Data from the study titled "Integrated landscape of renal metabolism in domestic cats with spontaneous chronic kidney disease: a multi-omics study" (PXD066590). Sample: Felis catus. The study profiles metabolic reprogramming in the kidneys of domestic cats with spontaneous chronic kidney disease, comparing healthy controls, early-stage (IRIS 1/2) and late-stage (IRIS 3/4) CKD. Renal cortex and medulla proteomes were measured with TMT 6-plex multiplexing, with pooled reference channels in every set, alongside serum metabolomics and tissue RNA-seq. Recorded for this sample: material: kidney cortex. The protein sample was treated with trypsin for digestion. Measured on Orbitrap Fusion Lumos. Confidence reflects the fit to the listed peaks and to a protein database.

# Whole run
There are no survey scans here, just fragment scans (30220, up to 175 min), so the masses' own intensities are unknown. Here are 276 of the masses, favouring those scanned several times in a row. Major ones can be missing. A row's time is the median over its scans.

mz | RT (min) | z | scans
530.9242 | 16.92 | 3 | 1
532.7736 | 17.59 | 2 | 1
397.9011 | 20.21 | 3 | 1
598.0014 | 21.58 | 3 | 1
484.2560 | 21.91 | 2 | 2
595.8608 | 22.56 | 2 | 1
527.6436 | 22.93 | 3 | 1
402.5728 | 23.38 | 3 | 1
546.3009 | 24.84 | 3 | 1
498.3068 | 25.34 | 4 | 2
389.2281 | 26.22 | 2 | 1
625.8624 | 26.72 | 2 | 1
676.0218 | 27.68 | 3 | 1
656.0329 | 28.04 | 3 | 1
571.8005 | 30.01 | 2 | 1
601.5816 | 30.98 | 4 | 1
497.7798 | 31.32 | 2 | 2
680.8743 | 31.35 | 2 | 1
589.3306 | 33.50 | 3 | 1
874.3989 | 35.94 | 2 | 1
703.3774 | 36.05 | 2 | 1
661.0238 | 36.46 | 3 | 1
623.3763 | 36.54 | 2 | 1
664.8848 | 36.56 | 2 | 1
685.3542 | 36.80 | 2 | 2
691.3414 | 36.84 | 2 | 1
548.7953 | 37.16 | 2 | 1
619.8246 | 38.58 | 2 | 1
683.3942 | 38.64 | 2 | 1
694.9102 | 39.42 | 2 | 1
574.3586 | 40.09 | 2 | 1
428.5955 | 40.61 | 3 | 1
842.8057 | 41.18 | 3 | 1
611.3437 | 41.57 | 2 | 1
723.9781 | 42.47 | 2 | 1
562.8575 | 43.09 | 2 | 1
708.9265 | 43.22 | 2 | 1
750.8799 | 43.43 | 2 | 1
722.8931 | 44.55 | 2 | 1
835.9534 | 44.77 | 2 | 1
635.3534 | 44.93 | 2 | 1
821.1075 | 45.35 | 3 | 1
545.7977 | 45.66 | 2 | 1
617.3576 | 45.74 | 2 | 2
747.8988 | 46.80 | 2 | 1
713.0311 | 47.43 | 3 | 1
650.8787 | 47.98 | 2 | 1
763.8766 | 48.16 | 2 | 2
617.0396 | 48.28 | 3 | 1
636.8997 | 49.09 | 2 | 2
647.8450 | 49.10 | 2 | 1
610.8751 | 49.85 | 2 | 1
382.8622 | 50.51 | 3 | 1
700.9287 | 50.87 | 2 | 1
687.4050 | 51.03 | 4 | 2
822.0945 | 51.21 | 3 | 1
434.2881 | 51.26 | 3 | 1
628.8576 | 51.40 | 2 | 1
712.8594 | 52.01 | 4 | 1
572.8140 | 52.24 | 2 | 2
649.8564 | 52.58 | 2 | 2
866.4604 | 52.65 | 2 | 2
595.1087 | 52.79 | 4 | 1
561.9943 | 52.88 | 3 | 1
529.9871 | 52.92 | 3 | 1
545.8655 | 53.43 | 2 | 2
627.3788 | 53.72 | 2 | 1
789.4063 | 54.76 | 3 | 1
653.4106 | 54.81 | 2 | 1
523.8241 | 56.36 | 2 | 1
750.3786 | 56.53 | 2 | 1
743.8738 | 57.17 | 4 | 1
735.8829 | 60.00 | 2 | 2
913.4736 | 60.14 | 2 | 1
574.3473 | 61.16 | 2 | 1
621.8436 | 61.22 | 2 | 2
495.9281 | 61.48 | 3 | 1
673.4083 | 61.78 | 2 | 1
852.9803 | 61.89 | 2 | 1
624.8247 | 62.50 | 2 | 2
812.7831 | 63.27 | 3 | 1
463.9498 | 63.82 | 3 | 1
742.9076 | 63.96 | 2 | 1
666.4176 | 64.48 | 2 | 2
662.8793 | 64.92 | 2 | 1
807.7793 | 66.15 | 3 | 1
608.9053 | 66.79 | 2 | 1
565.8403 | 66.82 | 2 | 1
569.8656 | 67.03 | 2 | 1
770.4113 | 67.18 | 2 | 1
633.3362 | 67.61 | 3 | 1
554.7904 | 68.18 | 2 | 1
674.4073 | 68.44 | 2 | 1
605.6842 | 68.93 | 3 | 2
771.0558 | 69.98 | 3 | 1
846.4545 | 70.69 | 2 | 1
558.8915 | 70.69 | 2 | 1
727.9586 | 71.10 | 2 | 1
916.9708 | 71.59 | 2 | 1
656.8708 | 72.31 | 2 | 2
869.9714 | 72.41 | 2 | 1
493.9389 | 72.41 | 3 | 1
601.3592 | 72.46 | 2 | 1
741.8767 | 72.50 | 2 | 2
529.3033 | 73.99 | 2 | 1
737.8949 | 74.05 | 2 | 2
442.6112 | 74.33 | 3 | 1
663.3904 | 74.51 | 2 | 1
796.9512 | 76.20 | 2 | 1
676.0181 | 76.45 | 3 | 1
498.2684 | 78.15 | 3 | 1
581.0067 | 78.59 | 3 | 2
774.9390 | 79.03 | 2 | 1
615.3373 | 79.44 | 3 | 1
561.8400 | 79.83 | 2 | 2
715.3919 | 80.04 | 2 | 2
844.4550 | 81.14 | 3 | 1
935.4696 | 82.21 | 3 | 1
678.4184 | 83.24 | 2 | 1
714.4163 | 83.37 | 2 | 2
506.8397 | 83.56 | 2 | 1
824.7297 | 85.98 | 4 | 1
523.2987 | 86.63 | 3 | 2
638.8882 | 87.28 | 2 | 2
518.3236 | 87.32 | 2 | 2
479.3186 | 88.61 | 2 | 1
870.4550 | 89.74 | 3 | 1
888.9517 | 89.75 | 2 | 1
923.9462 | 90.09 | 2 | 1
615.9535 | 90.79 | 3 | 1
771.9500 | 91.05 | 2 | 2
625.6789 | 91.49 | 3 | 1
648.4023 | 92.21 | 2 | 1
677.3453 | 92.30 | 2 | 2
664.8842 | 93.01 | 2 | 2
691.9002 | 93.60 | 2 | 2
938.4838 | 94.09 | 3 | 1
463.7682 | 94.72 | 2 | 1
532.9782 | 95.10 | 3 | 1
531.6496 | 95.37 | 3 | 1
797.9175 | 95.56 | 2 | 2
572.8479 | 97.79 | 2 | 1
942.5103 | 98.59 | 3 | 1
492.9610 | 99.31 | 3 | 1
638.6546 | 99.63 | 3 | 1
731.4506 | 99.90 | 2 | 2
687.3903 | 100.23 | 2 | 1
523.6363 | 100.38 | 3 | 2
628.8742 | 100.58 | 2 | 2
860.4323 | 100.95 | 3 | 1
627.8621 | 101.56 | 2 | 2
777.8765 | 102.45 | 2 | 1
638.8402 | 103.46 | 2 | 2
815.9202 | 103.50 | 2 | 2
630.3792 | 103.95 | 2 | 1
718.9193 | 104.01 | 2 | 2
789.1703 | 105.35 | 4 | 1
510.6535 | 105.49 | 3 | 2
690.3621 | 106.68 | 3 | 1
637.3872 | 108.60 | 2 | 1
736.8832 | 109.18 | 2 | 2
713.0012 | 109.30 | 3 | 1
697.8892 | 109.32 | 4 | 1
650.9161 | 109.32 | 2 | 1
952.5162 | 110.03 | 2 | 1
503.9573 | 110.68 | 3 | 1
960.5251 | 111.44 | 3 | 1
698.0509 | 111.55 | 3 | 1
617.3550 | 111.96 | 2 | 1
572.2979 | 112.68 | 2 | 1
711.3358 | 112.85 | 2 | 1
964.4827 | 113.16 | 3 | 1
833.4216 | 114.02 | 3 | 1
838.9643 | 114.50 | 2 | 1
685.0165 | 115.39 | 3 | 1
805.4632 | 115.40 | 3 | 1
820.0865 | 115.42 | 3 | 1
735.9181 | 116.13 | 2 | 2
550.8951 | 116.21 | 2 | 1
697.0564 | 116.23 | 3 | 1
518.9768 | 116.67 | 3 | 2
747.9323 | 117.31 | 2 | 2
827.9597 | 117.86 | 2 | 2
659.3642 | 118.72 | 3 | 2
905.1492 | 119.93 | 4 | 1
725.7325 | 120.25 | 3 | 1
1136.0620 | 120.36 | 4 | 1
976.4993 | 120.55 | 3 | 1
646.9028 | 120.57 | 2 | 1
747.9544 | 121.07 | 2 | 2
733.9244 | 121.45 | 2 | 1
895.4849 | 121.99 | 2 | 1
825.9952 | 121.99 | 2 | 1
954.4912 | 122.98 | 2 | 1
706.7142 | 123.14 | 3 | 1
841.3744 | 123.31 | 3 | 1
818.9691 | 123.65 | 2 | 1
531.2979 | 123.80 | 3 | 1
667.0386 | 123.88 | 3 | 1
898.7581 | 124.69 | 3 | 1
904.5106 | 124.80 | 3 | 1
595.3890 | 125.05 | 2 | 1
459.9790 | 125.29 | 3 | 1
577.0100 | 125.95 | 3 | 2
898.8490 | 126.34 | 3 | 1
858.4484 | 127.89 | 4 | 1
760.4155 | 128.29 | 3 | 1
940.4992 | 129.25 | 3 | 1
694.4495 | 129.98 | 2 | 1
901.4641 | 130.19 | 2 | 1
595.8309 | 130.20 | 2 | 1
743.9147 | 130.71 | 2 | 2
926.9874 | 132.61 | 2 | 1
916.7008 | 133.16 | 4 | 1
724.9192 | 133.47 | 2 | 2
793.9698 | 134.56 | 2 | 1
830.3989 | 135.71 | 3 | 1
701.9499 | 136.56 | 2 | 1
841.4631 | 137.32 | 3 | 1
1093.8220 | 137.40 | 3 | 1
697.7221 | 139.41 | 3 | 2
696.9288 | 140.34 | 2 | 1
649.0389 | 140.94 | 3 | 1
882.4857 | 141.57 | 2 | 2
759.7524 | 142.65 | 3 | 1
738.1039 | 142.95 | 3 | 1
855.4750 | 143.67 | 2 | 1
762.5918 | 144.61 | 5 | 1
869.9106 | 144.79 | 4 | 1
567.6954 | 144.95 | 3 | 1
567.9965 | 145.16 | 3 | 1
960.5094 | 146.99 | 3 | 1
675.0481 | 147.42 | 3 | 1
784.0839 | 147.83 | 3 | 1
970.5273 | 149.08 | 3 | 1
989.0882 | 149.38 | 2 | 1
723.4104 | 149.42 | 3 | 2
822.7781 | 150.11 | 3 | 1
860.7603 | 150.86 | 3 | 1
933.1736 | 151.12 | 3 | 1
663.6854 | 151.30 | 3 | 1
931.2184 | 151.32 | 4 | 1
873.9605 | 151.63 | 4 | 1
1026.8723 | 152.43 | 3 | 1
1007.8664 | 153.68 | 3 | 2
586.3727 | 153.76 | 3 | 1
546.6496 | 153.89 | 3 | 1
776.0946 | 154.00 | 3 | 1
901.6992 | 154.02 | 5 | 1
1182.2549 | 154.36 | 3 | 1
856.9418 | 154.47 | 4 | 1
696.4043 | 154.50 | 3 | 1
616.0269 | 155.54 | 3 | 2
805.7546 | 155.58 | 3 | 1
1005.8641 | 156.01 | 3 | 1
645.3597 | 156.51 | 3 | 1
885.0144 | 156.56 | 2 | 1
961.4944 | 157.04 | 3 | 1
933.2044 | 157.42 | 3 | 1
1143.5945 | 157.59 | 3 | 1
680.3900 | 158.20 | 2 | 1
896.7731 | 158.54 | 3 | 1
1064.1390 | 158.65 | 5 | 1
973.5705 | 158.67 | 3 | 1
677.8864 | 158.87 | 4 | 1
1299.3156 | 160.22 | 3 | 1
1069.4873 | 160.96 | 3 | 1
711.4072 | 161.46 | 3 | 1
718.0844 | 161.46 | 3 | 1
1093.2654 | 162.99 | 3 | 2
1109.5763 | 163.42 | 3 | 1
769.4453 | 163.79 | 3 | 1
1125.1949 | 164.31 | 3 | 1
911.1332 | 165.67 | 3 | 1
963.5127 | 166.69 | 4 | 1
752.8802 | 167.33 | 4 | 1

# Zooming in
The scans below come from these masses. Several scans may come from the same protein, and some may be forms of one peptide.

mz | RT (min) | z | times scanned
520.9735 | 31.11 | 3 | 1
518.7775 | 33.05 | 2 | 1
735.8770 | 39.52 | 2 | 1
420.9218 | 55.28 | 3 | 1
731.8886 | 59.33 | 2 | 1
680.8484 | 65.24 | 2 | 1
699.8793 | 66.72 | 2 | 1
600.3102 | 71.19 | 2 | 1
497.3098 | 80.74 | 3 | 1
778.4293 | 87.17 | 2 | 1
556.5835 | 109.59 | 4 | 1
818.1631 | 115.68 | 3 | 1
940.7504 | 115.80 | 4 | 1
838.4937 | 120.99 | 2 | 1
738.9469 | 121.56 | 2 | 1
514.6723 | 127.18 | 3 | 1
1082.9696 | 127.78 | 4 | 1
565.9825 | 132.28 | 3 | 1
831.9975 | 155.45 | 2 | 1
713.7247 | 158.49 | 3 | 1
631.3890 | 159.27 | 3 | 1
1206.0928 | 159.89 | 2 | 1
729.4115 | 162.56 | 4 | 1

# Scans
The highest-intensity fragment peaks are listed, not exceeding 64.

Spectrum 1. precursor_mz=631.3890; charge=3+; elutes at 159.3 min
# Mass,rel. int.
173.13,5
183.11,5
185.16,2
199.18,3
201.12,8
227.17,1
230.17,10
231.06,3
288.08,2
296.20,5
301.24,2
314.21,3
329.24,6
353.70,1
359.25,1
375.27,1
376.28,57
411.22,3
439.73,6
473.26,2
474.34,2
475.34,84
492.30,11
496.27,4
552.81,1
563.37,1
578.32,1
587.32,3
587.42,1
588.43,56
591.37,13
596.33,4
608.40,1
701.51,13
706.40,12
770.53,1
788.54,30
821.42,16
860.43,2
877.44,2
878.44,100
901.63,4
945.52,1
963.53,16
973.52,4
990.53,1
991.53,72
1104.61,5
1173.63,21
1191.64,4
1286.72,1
Identified fragments: int(IS-CO) at 173.13, int(IS-H2O) at 183.11, int(LI-CO) at 199.18, int(IS) at 201.12, int(LI) at 227.17, tag ion at 230.17, int(DD) at 231.06, int(DDG) at 288.08, int(LIS-H2O) at 296.20, a1 at 301.24, int(LIS) at 314.21, b1 at 329.24, y1-NH3 at 359.25, y1 at 376.28, y2 at 475.34, b2 at 492.30, a3 at 563.37, y3 at 588.43, b3 at 591.37, y4 at 701.51, b4 at 706.40, y5-H2O at 770.53, y5 at 788.54, b5 at 821.42, b6-H2O at 860.43, b6 at 878.44, y6 at 901.63, a7 at 963.53, b7-H2O at 973.52, b7 at 991.53, b8 at 1104.61, b9-H2O at 1173.63, b9 at 1191.64, b10-H2O at 1286.72
Peptide: (tmt)-VYVDDGLISLLVK(tmt)
Confidence in the match: 99%
Protein: Pyruvate kinase PKM (PKM, P11979)

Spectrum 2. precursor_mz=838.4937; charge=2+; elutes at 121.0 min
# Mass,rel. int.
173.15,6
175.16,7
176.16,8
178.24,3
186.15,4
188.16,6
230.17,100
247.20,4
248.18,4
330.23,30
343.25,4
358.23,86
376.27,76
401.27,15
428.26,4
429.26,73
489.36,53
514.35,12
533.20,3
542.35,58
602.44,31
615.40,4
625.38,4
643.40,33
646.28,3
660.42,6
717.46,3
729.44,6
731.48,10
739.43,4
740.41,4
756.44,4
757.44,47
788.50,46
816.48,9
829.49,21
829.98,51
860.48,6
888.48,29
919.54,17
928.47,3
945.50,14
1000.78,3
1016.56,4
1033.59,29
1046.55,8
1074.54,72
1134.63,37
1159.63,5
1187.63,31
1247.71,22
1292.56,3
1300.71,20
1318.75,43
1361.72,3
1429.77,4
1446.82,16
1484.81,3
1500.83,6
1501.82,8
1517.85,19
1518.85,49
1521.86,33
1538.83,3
Identified fragments: tag ion at 230.17, a1 at 330.23, b1 at 358.23, y1 at 376.27, a2 at 401.27, b2 at 429.26, y2 at 489.36, a3 at 514.35, b3 at 542.35, y3 at 602.44, a4 at 615.40, b4-H2O at 625.38, b4 at 643.40, a5 at 729.44, y4 at 731.48, b5-H2O at 739.43, b5-NH3 at 740.41, b5 at 757.44, y5 at 788.50, precursor-H2O^2 at 829.49, precursor-NH3^2 at 829.98, a6 at 860.48, b6 at 888.48, y6 at 919.54, b7-NH3 at 928.47, b7 at 945.50, y7-NH3 at 1016.56, y7 at 1033.59, a8 at 1046.55, b8 at 1074.54, y8 at 1134.63, a9 at 1159.63, b9 at 1187.63, y9 at 1247.71, b10 at 1300.71, y10 at 1318.75
Peptide: (tmt)-QALTNMGEILK(tmt)
Confidence in the match: 99%
Protein: 2-iminobutanoate/2-iminopropanoate deaminase (A0ABI7YKF6)

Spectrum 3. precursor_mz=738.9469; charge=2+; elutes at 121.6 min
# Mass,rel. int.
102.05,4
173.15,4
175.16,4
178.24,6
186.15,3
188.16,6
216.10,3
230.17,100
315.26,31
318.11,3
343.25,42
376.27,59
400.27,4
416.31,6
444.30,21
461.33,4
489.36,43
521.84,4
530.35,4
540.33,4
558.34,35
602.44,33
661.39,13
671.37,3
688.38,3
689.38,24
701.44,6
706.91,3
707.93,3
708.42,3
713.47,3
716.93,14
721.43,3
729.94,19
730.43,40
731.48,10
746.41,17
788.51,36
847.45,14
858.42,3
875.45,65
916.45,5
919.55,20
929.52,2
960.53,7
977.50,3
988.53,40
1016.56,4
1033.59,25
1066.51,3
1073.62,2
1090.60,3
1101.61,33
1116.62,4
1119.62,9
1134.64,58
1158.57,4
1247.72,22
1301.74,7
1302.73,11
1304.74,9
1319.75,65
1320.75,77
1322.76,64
Compared with scan 2, the neutral mass is about 199.09 Da lighter. Shared peaks include that scan's y1, y2, y3, y4, y5, y6, y7 and y8. Shifted by that mass: that scan's b3 to 343.25 (b1 here), b4 to 444.30 (b2 here), b5 to 558.34 (b3 here), b6 to 689.38 (b4 here), b7 to 746.41 (b5 here).
Identified fragments: imm E at 102.05, int(TN) at 216.10, tag ion at 230.17, a1 at 315.26, int(MGE) at 318.11, b1 at 343.25, y1 at 376.27, a2 at 416.31, b2 at 444.30, y2 at 489.36, a3 at 530.35, b3-H2O at 540.33, b3 at 558.34, y3 at 602.44, a4 at 661.39, b4-H2O at 671.37, b4 at 689.38, y4-H2O at 713.47, precursor-H2O^2 at 729.94, precursor-NH3^2 at 730.43, y4 at 731.48, b5 at 746.41, y5 at 788.51, a6 at 847.45, b6-NH3 at 858.42, b6 at 875.45, y6 at 919.55, a7 at 960.53, b7 at 988.53, y7-NH3 at 1016.56, y7 at 1033.59, a8 at 1073.62, b8 at 1101.61, y8-H2O at 1116.62, y8 at 1134.64
Peptide: (tmt)-LTNMGEILK(tmt)
Confidence in the match: 99%
Protein: 2-iminobutanoate/2-iminopropanoate deaminase (A0ABI7YKF6)

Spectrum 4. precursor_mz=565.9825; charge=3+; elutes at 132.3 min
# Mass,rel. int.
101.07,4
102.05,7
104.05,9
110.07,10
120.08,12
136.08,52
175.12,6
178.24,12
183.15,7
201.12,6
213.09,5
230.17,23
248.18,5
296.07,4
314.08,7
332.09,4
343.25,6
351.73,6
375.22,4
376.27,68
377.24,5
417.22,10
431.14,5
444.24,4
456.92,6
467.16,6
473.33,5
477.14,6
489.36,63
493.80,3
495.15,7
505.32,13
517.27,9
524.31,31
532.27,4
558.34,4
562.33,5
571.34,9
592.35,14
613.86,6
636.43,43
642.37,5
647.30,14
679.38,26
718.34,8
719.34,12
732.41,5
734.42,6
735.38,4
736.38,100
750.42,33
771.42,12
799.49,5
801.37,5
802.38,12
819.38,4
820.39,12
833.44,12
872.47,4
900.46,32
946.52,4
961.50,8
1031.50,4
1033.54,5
Identified fragments: imm E at 102.05, imm F at 120.08, tag ion at 230.17, y1 at 376.27, b1 at 377.24, y2 at 505.32, b2 at 524.31, y3 at 592.35, y4 at 679.38, y5-H2O at 732.41, b4 at 736.38, y5 at 750.42, b5 at 833.44, b6 at 946.52
Peptide: (tmt)-FFPDPIASSEK(tmt)
Confidence in the match: 99%
Protein: Niban 1/2/3 domain-containing protein (NIBAN1, A0ABI7WMA9)

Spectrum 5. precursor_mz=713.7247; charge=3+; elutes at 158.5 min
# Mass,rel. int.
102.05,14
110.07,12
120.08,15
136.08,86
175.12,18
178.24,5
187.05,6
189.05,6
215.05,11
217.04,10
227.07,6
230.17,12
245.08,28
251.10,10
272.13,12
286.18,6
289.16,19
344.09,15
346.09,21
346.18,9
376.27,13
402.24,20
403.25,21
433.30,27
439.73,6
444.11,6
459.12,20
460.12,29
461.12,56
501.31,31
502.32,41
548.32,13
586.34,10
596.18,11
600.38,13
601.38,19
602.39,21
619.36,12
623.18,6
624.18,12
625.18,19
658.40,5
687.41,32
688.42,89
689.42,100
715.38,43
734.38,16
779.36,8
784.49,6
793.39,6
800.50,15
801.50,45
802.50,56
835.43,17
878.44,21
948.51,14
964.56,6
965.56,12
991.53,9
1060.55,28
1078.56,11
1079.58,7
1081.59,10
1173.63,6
Identified fragments: imm E at 102.05, imm Y at 136.08, tag ion at 230.17, y1 at 376.27, y2 at 433.30, y3 at 548.32, b3 at 586.34, y4 at 619.36, b4 at 715.38, y5 at 734.38, y6 at 835.43, b5 at 878.44, y7 at 948.51, b6 at 991.53, b7-H2O at 1060.55, b7 at 1078.56, b8-H2O at 1173.63
Peptide: (tmt)-DIQEYLSILTDADGK(tmt)
Confidence in the match: 99%
Protein: Vitellogenin domain-containing protein (APOB, A0ABI7X5H2)

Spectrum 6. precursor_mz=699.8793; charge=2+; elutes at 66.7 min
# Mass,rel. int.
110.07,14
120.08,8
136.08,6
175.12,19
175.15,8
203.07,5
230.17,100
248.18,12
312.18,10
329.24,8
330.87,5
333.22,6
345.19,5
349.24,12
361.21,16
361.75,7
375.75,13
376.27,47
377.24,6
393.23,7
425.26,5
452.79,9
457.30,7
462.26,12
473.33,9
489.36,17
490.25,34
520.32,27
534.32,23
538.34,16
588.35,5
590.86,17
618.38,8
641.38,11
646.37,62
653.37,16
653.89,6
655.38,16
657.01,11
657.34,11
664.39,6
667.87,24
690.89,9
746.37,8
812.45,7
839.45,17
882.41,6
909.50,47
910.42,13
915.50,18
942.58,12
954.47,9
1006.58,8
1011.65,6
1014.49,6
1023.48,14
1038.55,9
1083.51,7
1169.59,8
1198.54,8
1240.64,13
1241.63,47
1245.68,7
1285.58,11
Identified fragments: imm Y at 136.08, tag ion at 230.17, a1 at 333.22, b1 at 361.21, y1 at 376.27, a2 at 462.26, y2 at 489.36, b2 at 490.25, y4 at 812.45, y5 at 909.50, b6 at 1023.48, y6 at 1038.55
Peptide: (tmt)-MEPC(cam)YIK(tmt)
Confidence in the match: 95%
Protein: Niban 1/2/3 domain-containing protein (NIBAN1, A0ABI7WMA9)

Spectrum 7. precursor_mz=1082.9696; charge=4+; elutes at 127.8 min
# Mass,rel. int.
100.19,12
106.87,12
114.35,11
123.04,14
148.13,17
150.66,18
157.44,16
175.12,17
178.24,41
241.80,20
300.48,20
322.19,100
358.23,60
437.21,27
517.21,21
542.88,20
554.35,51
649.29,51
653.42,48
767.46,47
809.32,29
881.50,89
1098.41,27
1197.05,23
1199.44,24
Identified fragments: none made
Peptide: no peptide assigned

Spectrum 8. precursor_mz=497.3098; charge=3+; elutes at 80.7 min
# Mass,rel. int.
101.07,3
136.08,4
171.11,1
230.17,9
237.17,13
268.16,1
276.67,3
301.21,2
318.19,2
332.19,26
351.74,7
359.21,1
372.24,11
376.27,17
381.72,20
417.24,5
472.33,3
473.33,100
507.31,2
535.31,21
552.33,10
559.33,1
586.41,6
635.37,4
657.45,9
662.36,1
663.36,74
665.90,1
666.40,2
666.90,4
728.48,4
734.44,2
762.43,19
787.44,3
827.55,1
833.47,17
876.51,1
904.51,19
Identified fragments: imm Q at 101.07, imm Y at 136.08, int(VA) at 171.11, tag ion at 230.17, y2^2 at 237.17, b1 at 301.21, b2 at 372.24, y1 at 376.27, y2 at 473.33, a3 at 507.31, b3 at 535.31, y3 at 586.41, a4 at 635.37, y4 at 657.45, b4 at 663.36, y5 at 728.48, a5 at 734.44, b5 at 762.43, y6 at 827.55, b6 at 833.47, a7 at 876.51, b7 at 904.51
Peptide: (tmt)-AAYQVAALPK(tmt)
Confidence in the match: 99%
Protein: 2-iminobutanoate/2-iminopropanoate deaminase (A0ABI7YKF6)

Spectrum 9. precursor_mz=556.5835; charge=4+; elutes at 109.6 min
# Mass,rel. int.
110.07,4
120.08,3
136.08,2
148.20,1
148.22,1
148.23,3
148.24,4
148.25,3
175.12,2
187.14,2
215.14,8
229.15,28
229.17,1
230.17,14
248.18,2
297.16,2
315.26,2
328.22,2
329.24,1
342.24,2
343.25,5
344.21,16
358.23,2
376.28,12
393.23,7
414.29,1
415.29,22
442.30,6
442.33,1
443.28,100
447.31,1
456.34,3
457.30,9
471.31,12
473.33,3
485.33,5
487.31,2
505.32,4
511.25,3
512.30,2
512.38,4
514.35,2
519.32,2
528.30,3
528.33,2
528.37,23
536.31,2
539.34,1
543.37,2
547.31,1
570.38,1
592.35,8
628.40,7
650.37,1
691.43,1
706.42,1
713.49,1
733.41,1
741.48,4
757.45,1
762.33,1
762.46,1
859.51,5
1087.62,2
Identified fragments: tag ion at 230.17, y1 at 376.28, b2 at 415.29, y2-H2O at 487.31, y2 at 505.32, b3 at 514.35, b9^2 at 519.32, y3 at 592.35, b4 at 628.40, a5 at 713.49, y13-NH3^2 at 733.41, b5 at 741.48, y5 at 762.46, y6 at 859.51, y8 at 1087.62
Peptide: K(tmt)GVNLPGAAVDLPAVSEK(tmt)
Confidence in the match: 75%
Other candidates: (tmt)-KGVNLPGAAVDLPAVSEK(tmt) (confidence 20%)
Too few site-determining ions to place the modification firmly.
Protein: Pyruvate kinase PKM (PKM, P11979)

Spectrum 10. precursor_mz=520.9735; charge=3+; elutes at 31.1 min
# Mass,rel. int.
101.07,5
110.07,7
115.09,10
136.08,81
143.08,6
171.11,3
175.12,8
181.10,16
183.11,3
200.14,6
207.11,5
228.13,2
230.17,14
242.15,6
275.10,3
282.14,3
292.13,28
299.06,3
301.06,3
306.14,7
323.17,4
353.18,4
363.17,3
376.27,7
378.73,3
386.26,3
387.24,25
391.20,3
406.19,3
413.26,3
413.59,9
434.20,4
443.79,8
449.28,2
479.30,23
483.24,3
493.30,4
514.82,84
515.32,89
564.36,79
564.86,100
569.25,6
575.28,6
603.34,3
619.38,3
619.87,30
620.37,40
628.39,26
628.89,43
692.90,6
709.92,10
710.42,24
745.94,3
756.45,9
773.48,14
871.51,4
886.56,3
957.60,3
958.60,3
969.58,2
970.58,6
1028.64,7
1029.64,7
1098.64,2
Identified fragments: imm Q at 101.07, a2 at 115.09, imm Y at 136.08, b2 at 143.08, int(VA) at 171.11, y1 at 175.12, int(QV-CO) at 200.14, int(QV) at 228.13, tag ion at 230.17, int(VAA) at 242.15, int(YQ) at 292.13, b3 at 306.14, int(AYQ) at 363.17, y5-NH3^2 at 378.73, y5^2 at 387.24, int(YQV) at 391.20, b4 at 434.20, y6^2 at 443.79, y7^2 at 479.30, y8^2 at 514.82, y8^2 iso1 at 515.32, y9^2 at 564.36, y9^2 iso1 at 564.86, y10-H2O^2 at 619.38, y10-NH3^2 at 619.87, y10-NH3^2 iso1 at 620.37, y10^2 at 628.39, y11^2 at 709.92, y5-NH3 at 756.45, y5 at 773.48, y6 at 886.56, y7 at 957.60, y7 iso1 at 958.60, y8 at 1028.64, y8 iso1 at 1029.64
Peptide: AAYQVAALPK(tmt)GSR
Confidence in the match: 99%
Protein: 2-iminobutanoate/2-iminopropanoate deaminase (A0ABI7YKF6)

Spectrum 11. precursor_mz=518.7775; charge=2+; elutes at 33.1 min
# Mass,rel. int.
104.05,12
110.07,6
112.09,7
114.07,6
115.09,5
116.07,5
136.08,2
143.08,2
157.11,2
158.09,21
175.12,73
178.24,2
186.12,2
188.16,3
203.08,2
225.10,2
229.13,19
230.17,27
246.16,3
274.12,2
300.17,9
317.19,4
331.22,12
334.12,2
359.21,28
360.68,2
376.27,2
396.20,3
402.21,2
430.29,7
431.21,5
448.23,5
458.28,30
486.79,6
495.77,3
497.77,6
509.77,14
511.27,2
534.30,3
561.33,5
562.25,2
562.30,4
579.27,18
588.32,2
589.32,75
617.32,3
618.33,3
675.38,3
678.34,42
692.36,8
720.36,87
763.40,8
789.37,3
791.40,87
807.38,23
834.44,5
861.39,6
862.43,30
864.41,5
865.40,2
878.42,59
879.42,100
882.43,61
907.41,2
Identified fragments: imm M at 104.05, imm R-NH3 at 112.09, int(AA-CO) at 115.09, int(AA) at 143.08, y1-H2O at 157.11, y1-NH3 at 158.09, y1 at 175.12, int(MA) at 203.08, y2-NH3 at 229.13, tag ion at 230.17, y2 at 246.16, int(MAA) at 274.12, y3-NH3 at 300.17, y3 at 317.19, a1 at 331.22, int(MMA) at 334.12, b1 at 359.21, a2 at 430.29, y4-NH3 at 431.21, y4 at 448.23, b2 at 458.28, precursor-H2O^2 at 509.77, a3 at 561.33, y5-NH3 at 562.25, y5 at 579.27, b3 at 589.32, y6 at 678.34, a4 at 692.36, b4 at 720.36, a5 at 763.40, b5 at 791.40, a6 at 834.44, b6 at 862.43
Peptide: (tmt)-EVMMAAR
Confidence in the match: 99%
Protein: Cytochrome c oxidase subunit 5B, mitochondrial (COX5B, A0ABI7XDT4)

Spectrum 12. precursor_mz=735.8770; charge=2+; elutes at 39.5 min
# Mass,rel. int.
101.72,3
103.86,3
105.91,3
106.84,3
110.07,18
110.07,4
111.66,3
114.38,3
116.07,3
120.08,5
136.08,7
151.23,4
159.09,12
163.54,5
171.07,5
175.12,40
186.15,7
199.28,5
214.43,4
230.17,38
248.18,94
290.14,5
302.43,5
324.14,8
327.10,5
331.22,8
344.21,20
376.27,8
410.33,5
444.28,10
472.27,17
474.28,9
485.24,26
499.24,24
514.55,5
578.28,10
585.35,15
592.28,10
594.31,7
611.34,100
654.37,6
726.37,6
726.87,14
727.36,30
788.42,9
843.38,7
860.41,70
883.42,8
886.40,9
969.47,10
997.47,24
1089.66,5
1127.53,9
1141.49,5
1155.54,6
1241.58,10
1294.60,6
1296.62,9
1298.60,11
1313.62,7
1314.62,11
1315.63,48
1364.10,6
Identified fragments: imm H at 110.07, imm W at 159.09, y1 at 175.12, tag ion at 230.17, int(HW) at 324.14, b1 at 344.21, a2 at 444.28, b2 at 472.27, y3 at 474.28, b6^2 at 499.24, b3 at 585.35, b7^2 at 592.28, y4-NH3 at 594.31, y4 at 611.34, y5 at 726.37, precursor-H2O^2 at 726.87, precursor-NH3^2 at 727.36, b5-NH3 at 843.38, b5 at 860.41, y6 at 886.40, a6 at 969.47, b6 at 997.47, y8 at 1127.53
Peptide: (tmt)-NQLC(cam)DHWIR
Confidence in the match: 99%
Protein: Lipocalin/cytosolic fatty-acid binding domain-containing protein (A0ABI7YJ76)

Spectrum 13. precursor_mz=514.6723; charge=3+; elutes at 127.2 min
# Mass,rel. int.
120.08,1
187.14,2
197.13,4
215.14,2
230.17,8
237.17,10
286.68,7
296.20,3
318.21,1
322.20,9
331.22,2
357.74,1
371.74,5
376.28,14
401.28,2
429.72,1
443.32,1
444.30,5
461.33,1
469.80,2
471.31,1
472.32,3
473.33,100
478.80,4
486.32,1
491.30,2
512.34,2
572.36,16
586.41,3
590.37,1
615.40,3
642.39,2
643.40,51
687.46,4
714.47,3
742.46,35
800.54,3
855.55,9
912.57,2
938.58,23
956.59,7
Identified fragments: tag ion at 230.17, y1 at 376.28, y2-NH3 at 472.32, b4 at 572.36, y3 at 586.41, a6 at 714.47, b6 at 742.46
Peptide: (tmt)-AATVVARGPLK(tmt) at M+1
Confidence in the match: 30%
Protein: cAMP-dependent protein kinase type I-alpha regulatory subunit (PRKAR1A, A0ABI7X0D1), if the peptide is right

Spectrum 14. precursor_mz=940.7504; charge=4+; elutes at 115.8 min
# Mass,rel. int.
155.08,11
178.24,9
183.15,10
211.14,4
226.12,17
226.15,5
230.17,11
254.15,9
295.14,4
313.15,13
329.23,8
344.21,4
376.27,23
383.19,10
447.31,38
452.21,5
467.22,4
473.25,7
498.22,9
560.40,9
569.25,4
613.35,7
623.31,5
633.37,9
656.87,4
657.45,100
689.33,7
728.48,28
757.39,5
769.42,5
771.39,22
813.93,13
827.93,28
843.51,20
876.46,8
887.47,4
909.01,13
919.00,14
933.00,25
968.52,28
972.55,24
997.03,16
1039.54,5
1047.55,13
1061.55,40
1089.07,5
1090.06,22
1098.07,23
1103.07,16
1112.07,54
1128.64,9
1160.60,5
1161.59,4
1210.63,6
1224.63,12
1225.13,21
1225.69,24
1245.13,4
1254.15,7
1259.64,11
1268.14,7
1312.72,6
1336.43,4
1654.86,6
Identified fragments: int(PG) at 155.08, int(LP-CO) at 183.15, int(LP) at 211.14, int(PQ) at 226.12, tag ion at 230.17, int(PGV) at 254.15, int(PQS-H2O) at 295.14, int(PQS) at 313.15, y4^2 at 329.23, b1 at 344.21, y1 at 376.27, int(PGVE) at 383.19, y2 at 447.31, int(PQSPG) at 467.22, b2 at 473.25, int(PGVED) at 498.22, y3 at 560.40, int(PGVEDA) at 569.25, y10^2 at 613.35, b9^2 at 623.31, y11^2 at 656.87, y4 at 657.45, b4 at 689.33, y5 at 728.48, y13^2 at 769.42, b12^2 at 771.39, b13^2 at 827.93, y6 at 843.51, b14^2 at 876.46, b15^2 at 933.00, b16^2 at 968.52, y7 at 972.55, b17^2 at 997.03, b18^2 at 1061.55, b19-H2O^2 at 1103.07, b19^2 at 1112.07, y9 at 1128.64, b20^2 at 1160.60, b21^2 at 1224.63, b21^2 iso1 at 1225.13, y10 at 1225.69, b22^2 at 1268.14, y11 at 1312.72, b13 at 1654.86
Peptide: (tmt)-NESEGTLERPAQLPIAGETPQSPGVEDAPIAK(tmt)
Confidence in the match: 99%
Protein: LIM zinc-binding domain-containing protein (LIMA1, A0ABI8ABU0)

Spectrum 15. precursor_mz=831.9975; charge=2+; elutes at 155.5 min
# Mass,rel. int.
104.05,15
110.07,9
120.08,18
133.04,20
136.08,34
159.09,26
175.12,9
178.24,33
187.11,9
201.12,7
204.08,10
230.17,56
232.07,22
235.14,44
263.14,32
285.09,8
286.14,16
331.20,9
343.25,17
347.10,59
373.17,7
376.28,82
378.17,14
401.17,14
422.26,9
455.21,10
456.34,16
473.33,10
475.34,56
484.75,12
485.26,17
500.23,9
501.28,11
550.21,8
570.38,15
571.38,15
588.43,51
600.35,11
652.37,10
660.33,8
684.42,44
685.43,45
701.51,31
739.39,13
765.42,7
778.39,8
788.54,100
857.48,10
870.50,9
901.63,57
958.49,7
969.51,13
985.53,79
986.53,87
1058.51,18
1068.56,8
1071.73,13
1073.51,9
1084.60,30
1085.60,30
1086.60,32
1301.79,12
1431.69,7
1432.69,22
Against scan 1, the neutral mass is about 229.16 Da lighter. The peaks in common include scan 1's y1, y2, y3, y4, y5 and y6. Moved by the same mass: scan 1's b2 to 263.14.
Identified fragments: imm Y at 136.08, tag ion at 230.17, a2 at 235.14, b2 at 263.14, int(DGL) at 286.14, y1 at 376.28, int(YVD) at 378.17, int(DDGL) at 401.17, y2 at 475.34, y3 at 588.43, y4 at 701.51, y5 at 788.54, y6 at 901.63, y8 at 1071.73, y10 at 1301.79
Peptide: VYVDDGLISLLVK(tmt)
Confidence in the match: 99%
Protein: Pyruvate kinase PKM (PKM, P11979)

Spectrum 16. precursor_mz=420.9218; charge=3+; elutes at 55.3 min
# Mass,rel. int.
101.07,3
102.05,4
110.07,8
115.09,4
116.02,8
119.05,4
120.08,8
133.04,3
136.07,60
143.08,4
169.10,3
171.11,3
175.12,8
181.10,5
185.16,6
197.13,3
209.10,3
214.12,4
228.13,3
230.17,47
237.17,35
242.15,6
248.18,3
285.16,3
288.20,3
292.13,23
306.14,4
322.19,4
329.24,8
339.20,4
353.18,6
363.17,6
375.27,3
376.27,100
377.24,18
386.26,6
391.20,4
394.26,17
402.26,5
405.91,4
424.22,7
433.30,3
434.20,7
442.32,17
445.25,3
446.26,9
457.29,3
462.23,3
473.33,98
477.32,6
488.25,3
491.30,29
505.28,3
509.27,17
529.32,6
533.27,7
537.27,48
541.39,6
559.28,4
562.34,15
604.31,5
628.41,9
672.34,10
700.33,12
Relative to scan 8, the neutral mass is about 229.16 Da lighter. Recurring here: scan 8's y1, y2 and y2^2. Moved by the same mass: scan 8's b2 to 143.08, b3 to 306.14, b4 to 434.20, b5 to 533.27, b6 to 604.31.
Identified fragments: imm Q at 101.07, a2 at 115.09, imm Y at 136.07, b2 at 143.08, int(VA) at 171.11, int(QV) at 228.13, tag ion at 230.17, y2^2 at 237.17, int(VAA) at 242.15, int(YQ) at 292.13, b3 at 306.14, int(AYQ) at 363.17, y1 at 376.27, int(YQV) at 391.20, b4 at 434.20, int(AYQV) at 462.23, y2 at 473.33, a5 at 505.28, b5 at 533.27, b6 at 604.31
Peptide: AAYQVAALPK(tmt)
Confidence in the match: 99%
Protein: 2-iminobutanoate/2-iminopropanoate deaminase (A0ABI7YKF6)

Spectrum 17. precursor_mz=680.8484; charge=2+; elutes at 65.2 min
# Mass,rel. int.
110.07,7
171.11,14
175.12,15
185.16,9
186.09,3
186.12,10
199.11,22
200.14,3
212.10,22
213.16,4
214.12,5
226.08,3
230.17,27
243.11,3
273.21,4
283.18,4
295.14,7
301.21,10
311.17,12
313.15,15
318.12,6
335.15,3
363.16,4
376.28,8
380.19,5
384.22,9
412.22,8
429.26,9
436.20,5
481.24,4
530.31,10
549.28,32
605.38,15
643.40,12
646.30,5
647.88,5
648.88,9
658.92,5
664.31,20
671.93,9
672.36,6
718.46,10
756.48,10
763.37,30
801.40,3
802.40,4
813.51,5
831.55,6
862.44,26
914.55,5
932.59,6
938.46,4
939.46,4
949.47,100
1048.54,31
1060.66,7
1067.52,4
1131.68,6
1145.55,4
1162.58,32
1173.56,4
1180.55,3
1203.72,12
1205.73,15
Identified fragments: none made
Peptide: no confident match

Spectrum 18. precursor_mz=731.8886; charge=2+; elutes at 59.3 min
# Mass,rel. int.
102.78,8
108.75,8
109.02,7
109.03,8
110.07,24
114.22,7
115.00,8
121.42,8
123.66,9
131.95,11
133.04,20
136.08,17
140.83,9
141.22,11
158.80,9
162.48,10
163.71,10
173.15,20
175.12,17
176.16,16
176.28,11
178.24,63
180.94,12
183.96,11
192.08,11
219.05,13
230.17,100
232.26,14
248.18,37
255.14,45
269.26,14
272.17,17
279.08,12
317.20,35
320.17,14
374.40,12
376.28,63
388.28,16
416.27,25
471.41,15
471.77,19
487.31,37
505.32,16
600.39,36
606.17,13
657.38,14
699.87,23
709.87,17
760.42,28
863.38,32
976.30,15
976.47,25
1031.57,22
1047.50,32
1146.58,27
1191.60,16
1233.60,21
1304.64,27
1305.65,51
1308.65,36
Identified fragments: imm C(cam) at 133.04, y1 at 175.12, tag ion at 230.17, y2-NH3 at 255.14, y2 at 272.17, b1 at 317.20, a2 at 388.28, b2 at 416.27, b3 at 487.31, b4 at 600.39, b5 at 760.42, y7 at 863.38, y8 at 976.47, b8 at 1031.57, y9 at 1047.50, y10 at 1146.58, b9 at 1191.60
Peptide: (tmt)-SVALC(cam)VTAC(cam)PR
Confidence in the match: 99%
Protein: Choline transporter-like protein (SLC44A1, A0ABI7WSL5)

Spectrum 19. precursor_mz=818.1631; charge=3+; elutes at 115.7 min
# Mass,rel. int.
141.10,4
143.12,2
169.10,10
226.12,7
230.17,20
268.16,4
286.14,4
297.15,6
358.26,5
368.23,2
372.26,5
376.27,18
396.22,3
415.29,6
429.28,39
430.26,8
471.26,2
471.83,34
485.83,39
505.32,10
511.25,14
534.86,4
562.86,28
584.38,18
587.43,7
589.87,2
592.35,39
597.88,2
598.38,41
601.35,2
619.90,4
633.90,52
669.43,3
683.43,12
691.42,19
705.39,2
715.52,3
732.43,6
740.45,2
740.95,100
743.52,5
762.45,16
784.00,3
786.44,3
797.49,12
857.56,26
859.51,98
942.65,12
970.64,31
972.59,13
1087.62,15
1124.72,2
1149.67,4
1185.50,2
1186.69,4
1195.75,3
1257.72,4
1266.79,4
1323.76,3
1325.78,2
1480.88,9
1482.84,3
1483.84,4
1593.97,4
Identified fragments: int(PA-CO) at 141.10, int(PA) at 169.10, int(PGA) at 226.12, tag ion at 230.17, int(LPG) at 268.16, int(AVD) at 286.14, int(PGAA) at 297.15, y1-H2O at 358.26, b3^2 at 372.26, y1 at 376.27, int(PGAAV) at 396.22, b4^2 at 429.28, y6^2 at 430.26, b5^2 at 485.83, y2 at 505.32, int(PGAAVD) at 511.25, b7^2 at 562.86, b1 at 587.43, b8-NH3^2 at 589.87, y3 at 592.35, b8^2 at 598.38, b9^2 at 633.90, b10^2 at 683.43, y4 at 691.42, a3 at 715.52, b11-NH3^2 at 732.43, b11^2 at 740.95, b3 at 743.52, y5 at 762.45, b12^2 at 797.49, b4 at 857.56, y6 at 859.51, a5 at 942.65, b5 at 970.64, y7 at 972.59, y8 at 1087.62, b7 at 1124.72, y9 at 1186.69, b8 at 1195.75, y10 at 1257.72, b9 at 1266.79, b11 at 1480.88, y13 at 1482.84, y13 iso1 at 1483.84, b12 at 1593.97
Peptide: (tmt)-K(tmt)GVNLPGAAVDLPAVSEK(tmt)
Confidence in the match: 99%
Protein: Pyruvate kinase PKM (PKM, P11979)

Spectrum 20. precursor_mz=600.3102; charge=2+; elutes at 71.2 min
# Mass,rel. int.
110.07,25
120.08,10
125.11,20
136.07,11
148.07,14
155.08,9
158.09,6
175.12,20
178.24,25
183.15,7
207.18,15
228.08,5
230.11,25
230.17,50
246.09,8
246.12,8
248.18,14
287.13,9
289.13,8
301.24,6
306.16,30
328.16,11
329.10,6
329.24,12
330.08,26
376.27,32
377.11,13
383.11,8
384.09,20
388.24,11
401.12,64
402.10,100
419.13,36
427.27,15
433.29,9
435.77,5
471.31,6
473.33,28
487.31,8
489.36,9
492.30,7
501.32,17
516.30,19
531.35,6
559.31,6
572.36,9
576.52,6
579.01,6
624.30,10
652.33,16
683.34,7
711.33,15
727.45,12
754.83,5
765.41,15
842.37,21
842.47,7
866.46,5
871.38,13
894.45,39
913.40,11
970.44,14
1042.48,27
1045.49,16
Identified fragments: imm Y at 136.07, y1-NH3 at 158.09, y1 at 175.12, tag ion at 230.17, y2-NH3 at 289.13, a1 at 301.24, y2 at 306.16, b1 at 329.24, b2 at 492.30, b3 at 652.33, b4 at 765.41, a5 at 866.46, y6 at 871.38, b5 at 894.45
Peptide: (tmt)-VYC(cam)LEMR
Confidence in the match: 99%
Protein: Dynamin-type G domain-containing protein (MFN2, A0ABI8AIN0)

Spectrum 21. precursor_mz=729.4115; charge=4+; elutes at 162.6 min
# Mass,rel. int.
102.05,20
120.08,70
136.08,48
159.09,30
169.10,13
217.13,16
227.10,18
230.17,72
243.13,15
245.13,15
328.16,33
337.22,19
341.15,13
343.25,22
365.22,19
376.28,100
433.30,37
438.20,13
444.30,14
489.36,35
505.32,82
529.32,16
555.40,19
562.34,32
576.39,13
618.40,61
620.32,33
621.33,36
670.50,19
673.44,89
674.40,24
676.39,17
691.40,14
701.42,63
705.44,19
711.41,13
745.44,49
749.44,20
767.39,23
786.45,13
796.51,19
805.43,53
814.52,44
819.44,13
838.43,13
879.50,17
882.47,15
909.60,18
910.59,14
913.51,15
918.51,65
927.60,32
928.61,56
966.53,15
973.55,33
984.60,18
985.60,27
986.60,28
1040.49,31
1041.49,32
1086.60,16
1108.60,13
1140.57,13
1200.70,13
Identified fragments: imm E at 102.05, imm F at 120.08, tag ion at 230.17, y4^2 at 337.22, b1 at 343.25, y1 at 376.28, y2 at 489.36, b3 at 529.32, y3 at 576.39, y4 at 673.44, b4 at 676.39, b5 at 805.43, b6 at 918.51, b8 at 1086.60
Peptide: (tmt)-IADFELPAITMPEQTIEIPSIK(tmt)
Confidence in the match: 90%
Protein: Vitellogenin domain-containing protein (APOB, A0ABI7X5H2)
Probable co-eluting peptide: (tmt)-EFNFASDVLDYWTQM(ox)EQEGK(tmt), 4+, precursor 728.60. Ions: y2 at 433.30, y3 at 562.34, b3 at 620.32, b4 at 767.39, y5 at 819.44, b5 at 838.43, b7 at 1040.49

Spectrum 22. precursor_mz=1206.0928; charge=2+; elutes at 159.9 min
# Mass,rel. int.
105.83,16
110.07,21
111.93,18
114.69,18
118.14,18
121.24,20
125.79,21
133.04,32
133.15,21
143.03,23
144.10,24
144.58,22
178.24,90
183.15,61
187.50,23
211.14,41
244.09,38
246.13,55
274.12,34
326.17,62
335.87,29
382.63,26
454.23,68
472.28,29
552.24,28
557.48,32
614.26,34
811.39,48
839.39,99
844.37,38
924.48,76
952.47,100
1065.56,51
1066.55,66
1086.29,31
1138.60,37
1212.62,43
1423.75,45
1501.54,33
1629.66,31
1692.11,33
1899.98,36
Identified fragments: imm H at 110.07, imm C(cam) at 133.04, int(PID) at 326.17, int(PIDQ) at 454.23, b5 at 472.28, int(PIDQC(cam)) at 614.26, a8 at 811.39, b8 at 839.39, a9 at 924.48, b9 at 952.47, b10 at 1065.56, b19-NH3^2 at 1066.55, b11 at 1212.62
Peptide: SLGLTDDHIIFPIPIDQC(cam)IDE
Confidence in the match: 85%
Protein: Lipocalin/cytosolic fatty-acid binding domain-containing protein (A0ABI7YJ76)

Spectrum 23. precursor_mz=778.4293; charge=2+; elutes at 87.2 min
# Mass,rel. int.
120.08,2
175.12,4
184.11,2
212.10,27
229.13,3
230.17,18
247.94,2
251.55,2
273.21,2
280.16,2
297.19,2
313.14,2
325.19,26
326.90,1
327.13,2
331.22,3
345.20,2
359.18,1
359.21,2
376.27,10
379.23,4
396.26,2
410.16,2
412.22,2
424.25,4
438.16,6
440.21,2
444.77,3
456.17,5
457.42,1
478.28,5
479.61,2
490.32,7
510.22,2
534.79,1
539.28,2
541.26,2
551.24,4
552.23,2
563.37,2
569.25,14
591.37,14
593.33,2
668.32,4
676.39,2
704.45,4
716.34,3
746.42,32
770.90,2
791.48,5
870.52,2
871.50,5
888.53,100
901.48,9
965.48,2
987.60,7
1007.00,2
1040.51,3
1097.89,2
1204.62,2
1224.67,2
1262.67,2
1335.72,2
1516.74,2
Identified fragments: int(PN-CO) at 184.11, int(PN) at 212.10, tag ion at 230.17, int(PNL) at 325.19, int(DPN) at 327.13, y1 at 376.27, int(PNLV) at 424.25, b4-H2O at 438.16, int(DPNL) at 440.21, y6^2 at 444.77, b4 at 456.17, y2 at 490.32, a5 at 541.26, b5-H2O at 551.24, b5-NH3 at 552.23, b5 at 569.25, y3 at 591.37, b6 at 668.32, y4 at 704.45, y5 at 791.48, y6-H2O at 870.52, y6-NH3 at 871.50, y6 at 888.53, y7 at 987.60
Peptide: EDPNLVPSITNK(tmt)
Confidence in the match: 99%
Protein: Cytochrome c oxidase subunit 5B, mitochondrial (COX5B, A0ABI7XDT4)

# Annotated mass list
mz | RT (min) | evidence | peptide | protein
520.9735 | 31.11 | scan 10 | AAYQVAALPK(tmt)GSR | 2-iminobutanoate/2-iminopropanoate deaminase (A0ABI7YKF6)
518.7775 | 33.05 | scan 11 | (tmt)-EVMMAAR | COX5B
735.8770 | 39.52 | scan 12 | (tmt)-NQLC(cam)DHWIR | Lipocalin/cytosolic fatty-acid binding domain-containing protein (A0ABI7YJ76)
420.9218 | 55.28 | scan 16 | AAYQVAALPK(tmt) | 2-iminobutanoate/2-iminopropanoate deaminase (A0ABI7YKF6)
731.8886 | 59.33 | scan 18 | (tmt)-SVALC(cam)VTAC(cam)PR | SLC44A1
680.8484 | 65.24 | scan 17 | unknown | -
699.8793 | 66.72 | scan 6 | (tmt)-MEPC(cam)YIK(tmt) | NIBAN1
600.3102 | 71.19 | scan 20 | (tmt)-VYC(cam)LEMR | MFN2
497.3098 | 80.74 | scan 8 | (tmt)-AAYQVAALPK(tmt) | 2-iminobutanoate/2-iminopropanoate deaminase (A0ABI7YKF6)
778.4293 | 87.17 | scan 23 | EDPNLVPSITNK(tmt) | COX5B
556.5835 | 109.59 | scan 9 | K(tmt)GVNLPGAAVDLPAVSEK(tmt) (site uncertain) | PKM
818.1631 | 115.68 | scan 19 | (tmt)-K(tmt)GVNLPGAAVDLPAVSEK(tmt) | PKM
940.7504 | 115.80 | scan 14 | (tmt)-NESEGTLERPAQLPIAGETPQSPGVEDAPIAK(tmt) | LIMA1
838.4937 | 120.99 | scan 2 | (tmt)-QALTNMGEILK(tmt) | 2-iminobutanoate/2-iminopropanoate deaminase (A0ABI7YKF6)
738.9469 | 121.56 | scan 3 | (tmt)-LTNMGEILK(tmt) | 2-iminobutanoate/2-iminopropanoate deaminase (A0ABI7YKF6)
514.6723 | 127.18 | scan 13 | (tmt)-AATVVARGPLK(tmt) at M+1 (only a guess) | PRKAR1A, if the peptide is right
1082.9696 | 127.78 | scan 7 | unknown | -
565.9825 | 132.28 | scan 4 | (tmt)-FFPDPIASSEK(tmt) | NIBAN1
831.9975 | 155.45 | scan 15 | VYVDDGLISLLVK(tmt) | PKM
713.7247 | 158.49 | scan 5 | (tmt)-DIQEYLSILTDADGK(tmt) | APOB
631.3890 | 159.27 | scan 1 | (tmt)-VYVDDGLISLLVK(tmt) | PKM
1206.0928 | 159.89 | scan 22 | SLGLTDDHIIFPIPIDQC(cam)IDE | Lipocalin/cytosolic fatty-acid binding domain-containing protein (A0ABI7YJ76)
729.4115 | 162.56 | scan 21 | (tmt)-IADFELPAITMPEQTIEIPSIK(tmt) | APOB

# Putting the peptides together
- Scans 1, 9, 15 and 19: 2 peptides of Pyruvate kinase PKM (PKM, P11979). These scans cover residues 174-186 and 207-224 of its 531 residues.
- Scans 2, 3, 8, 10 and 16: 4 peptides of 2-iminobutanoate/2-iminopropanoate deaminase (A0ABI7YKF6). These scans cover residues 221-231 and 272-284 of its 301 residues.
- Scans 4 and 6: 2 peptides of Niban 1/2/3 domain-containing protein (NIBAN1, A0ABI7WMA9). These scans cover residues 139-149 and 406-412 of its 930 residues.
- Scans 5 and 21: 2 peptides of Vitellogenin domain-containing protein (APOB, A0ABI7X5H2). These scans cover residues 3717-3738 and 4323-4337 of its 4441 residues.
- Scans 11 and 23: 2 peptides of Cytochrome c oxidase subunit 5B, mitochondrial (COX5B, A0ABI7XDT4). These scans cover residues 50-56 and 75-86 of its 129 residues.
- Scans 12 and 22: 2 peptides of Lipocalin/cytosolic fatty-acid binding domain-containing protein (A0ABI7YJ76). These scans cover residues 201-209 and 286-306 of its 306 residues.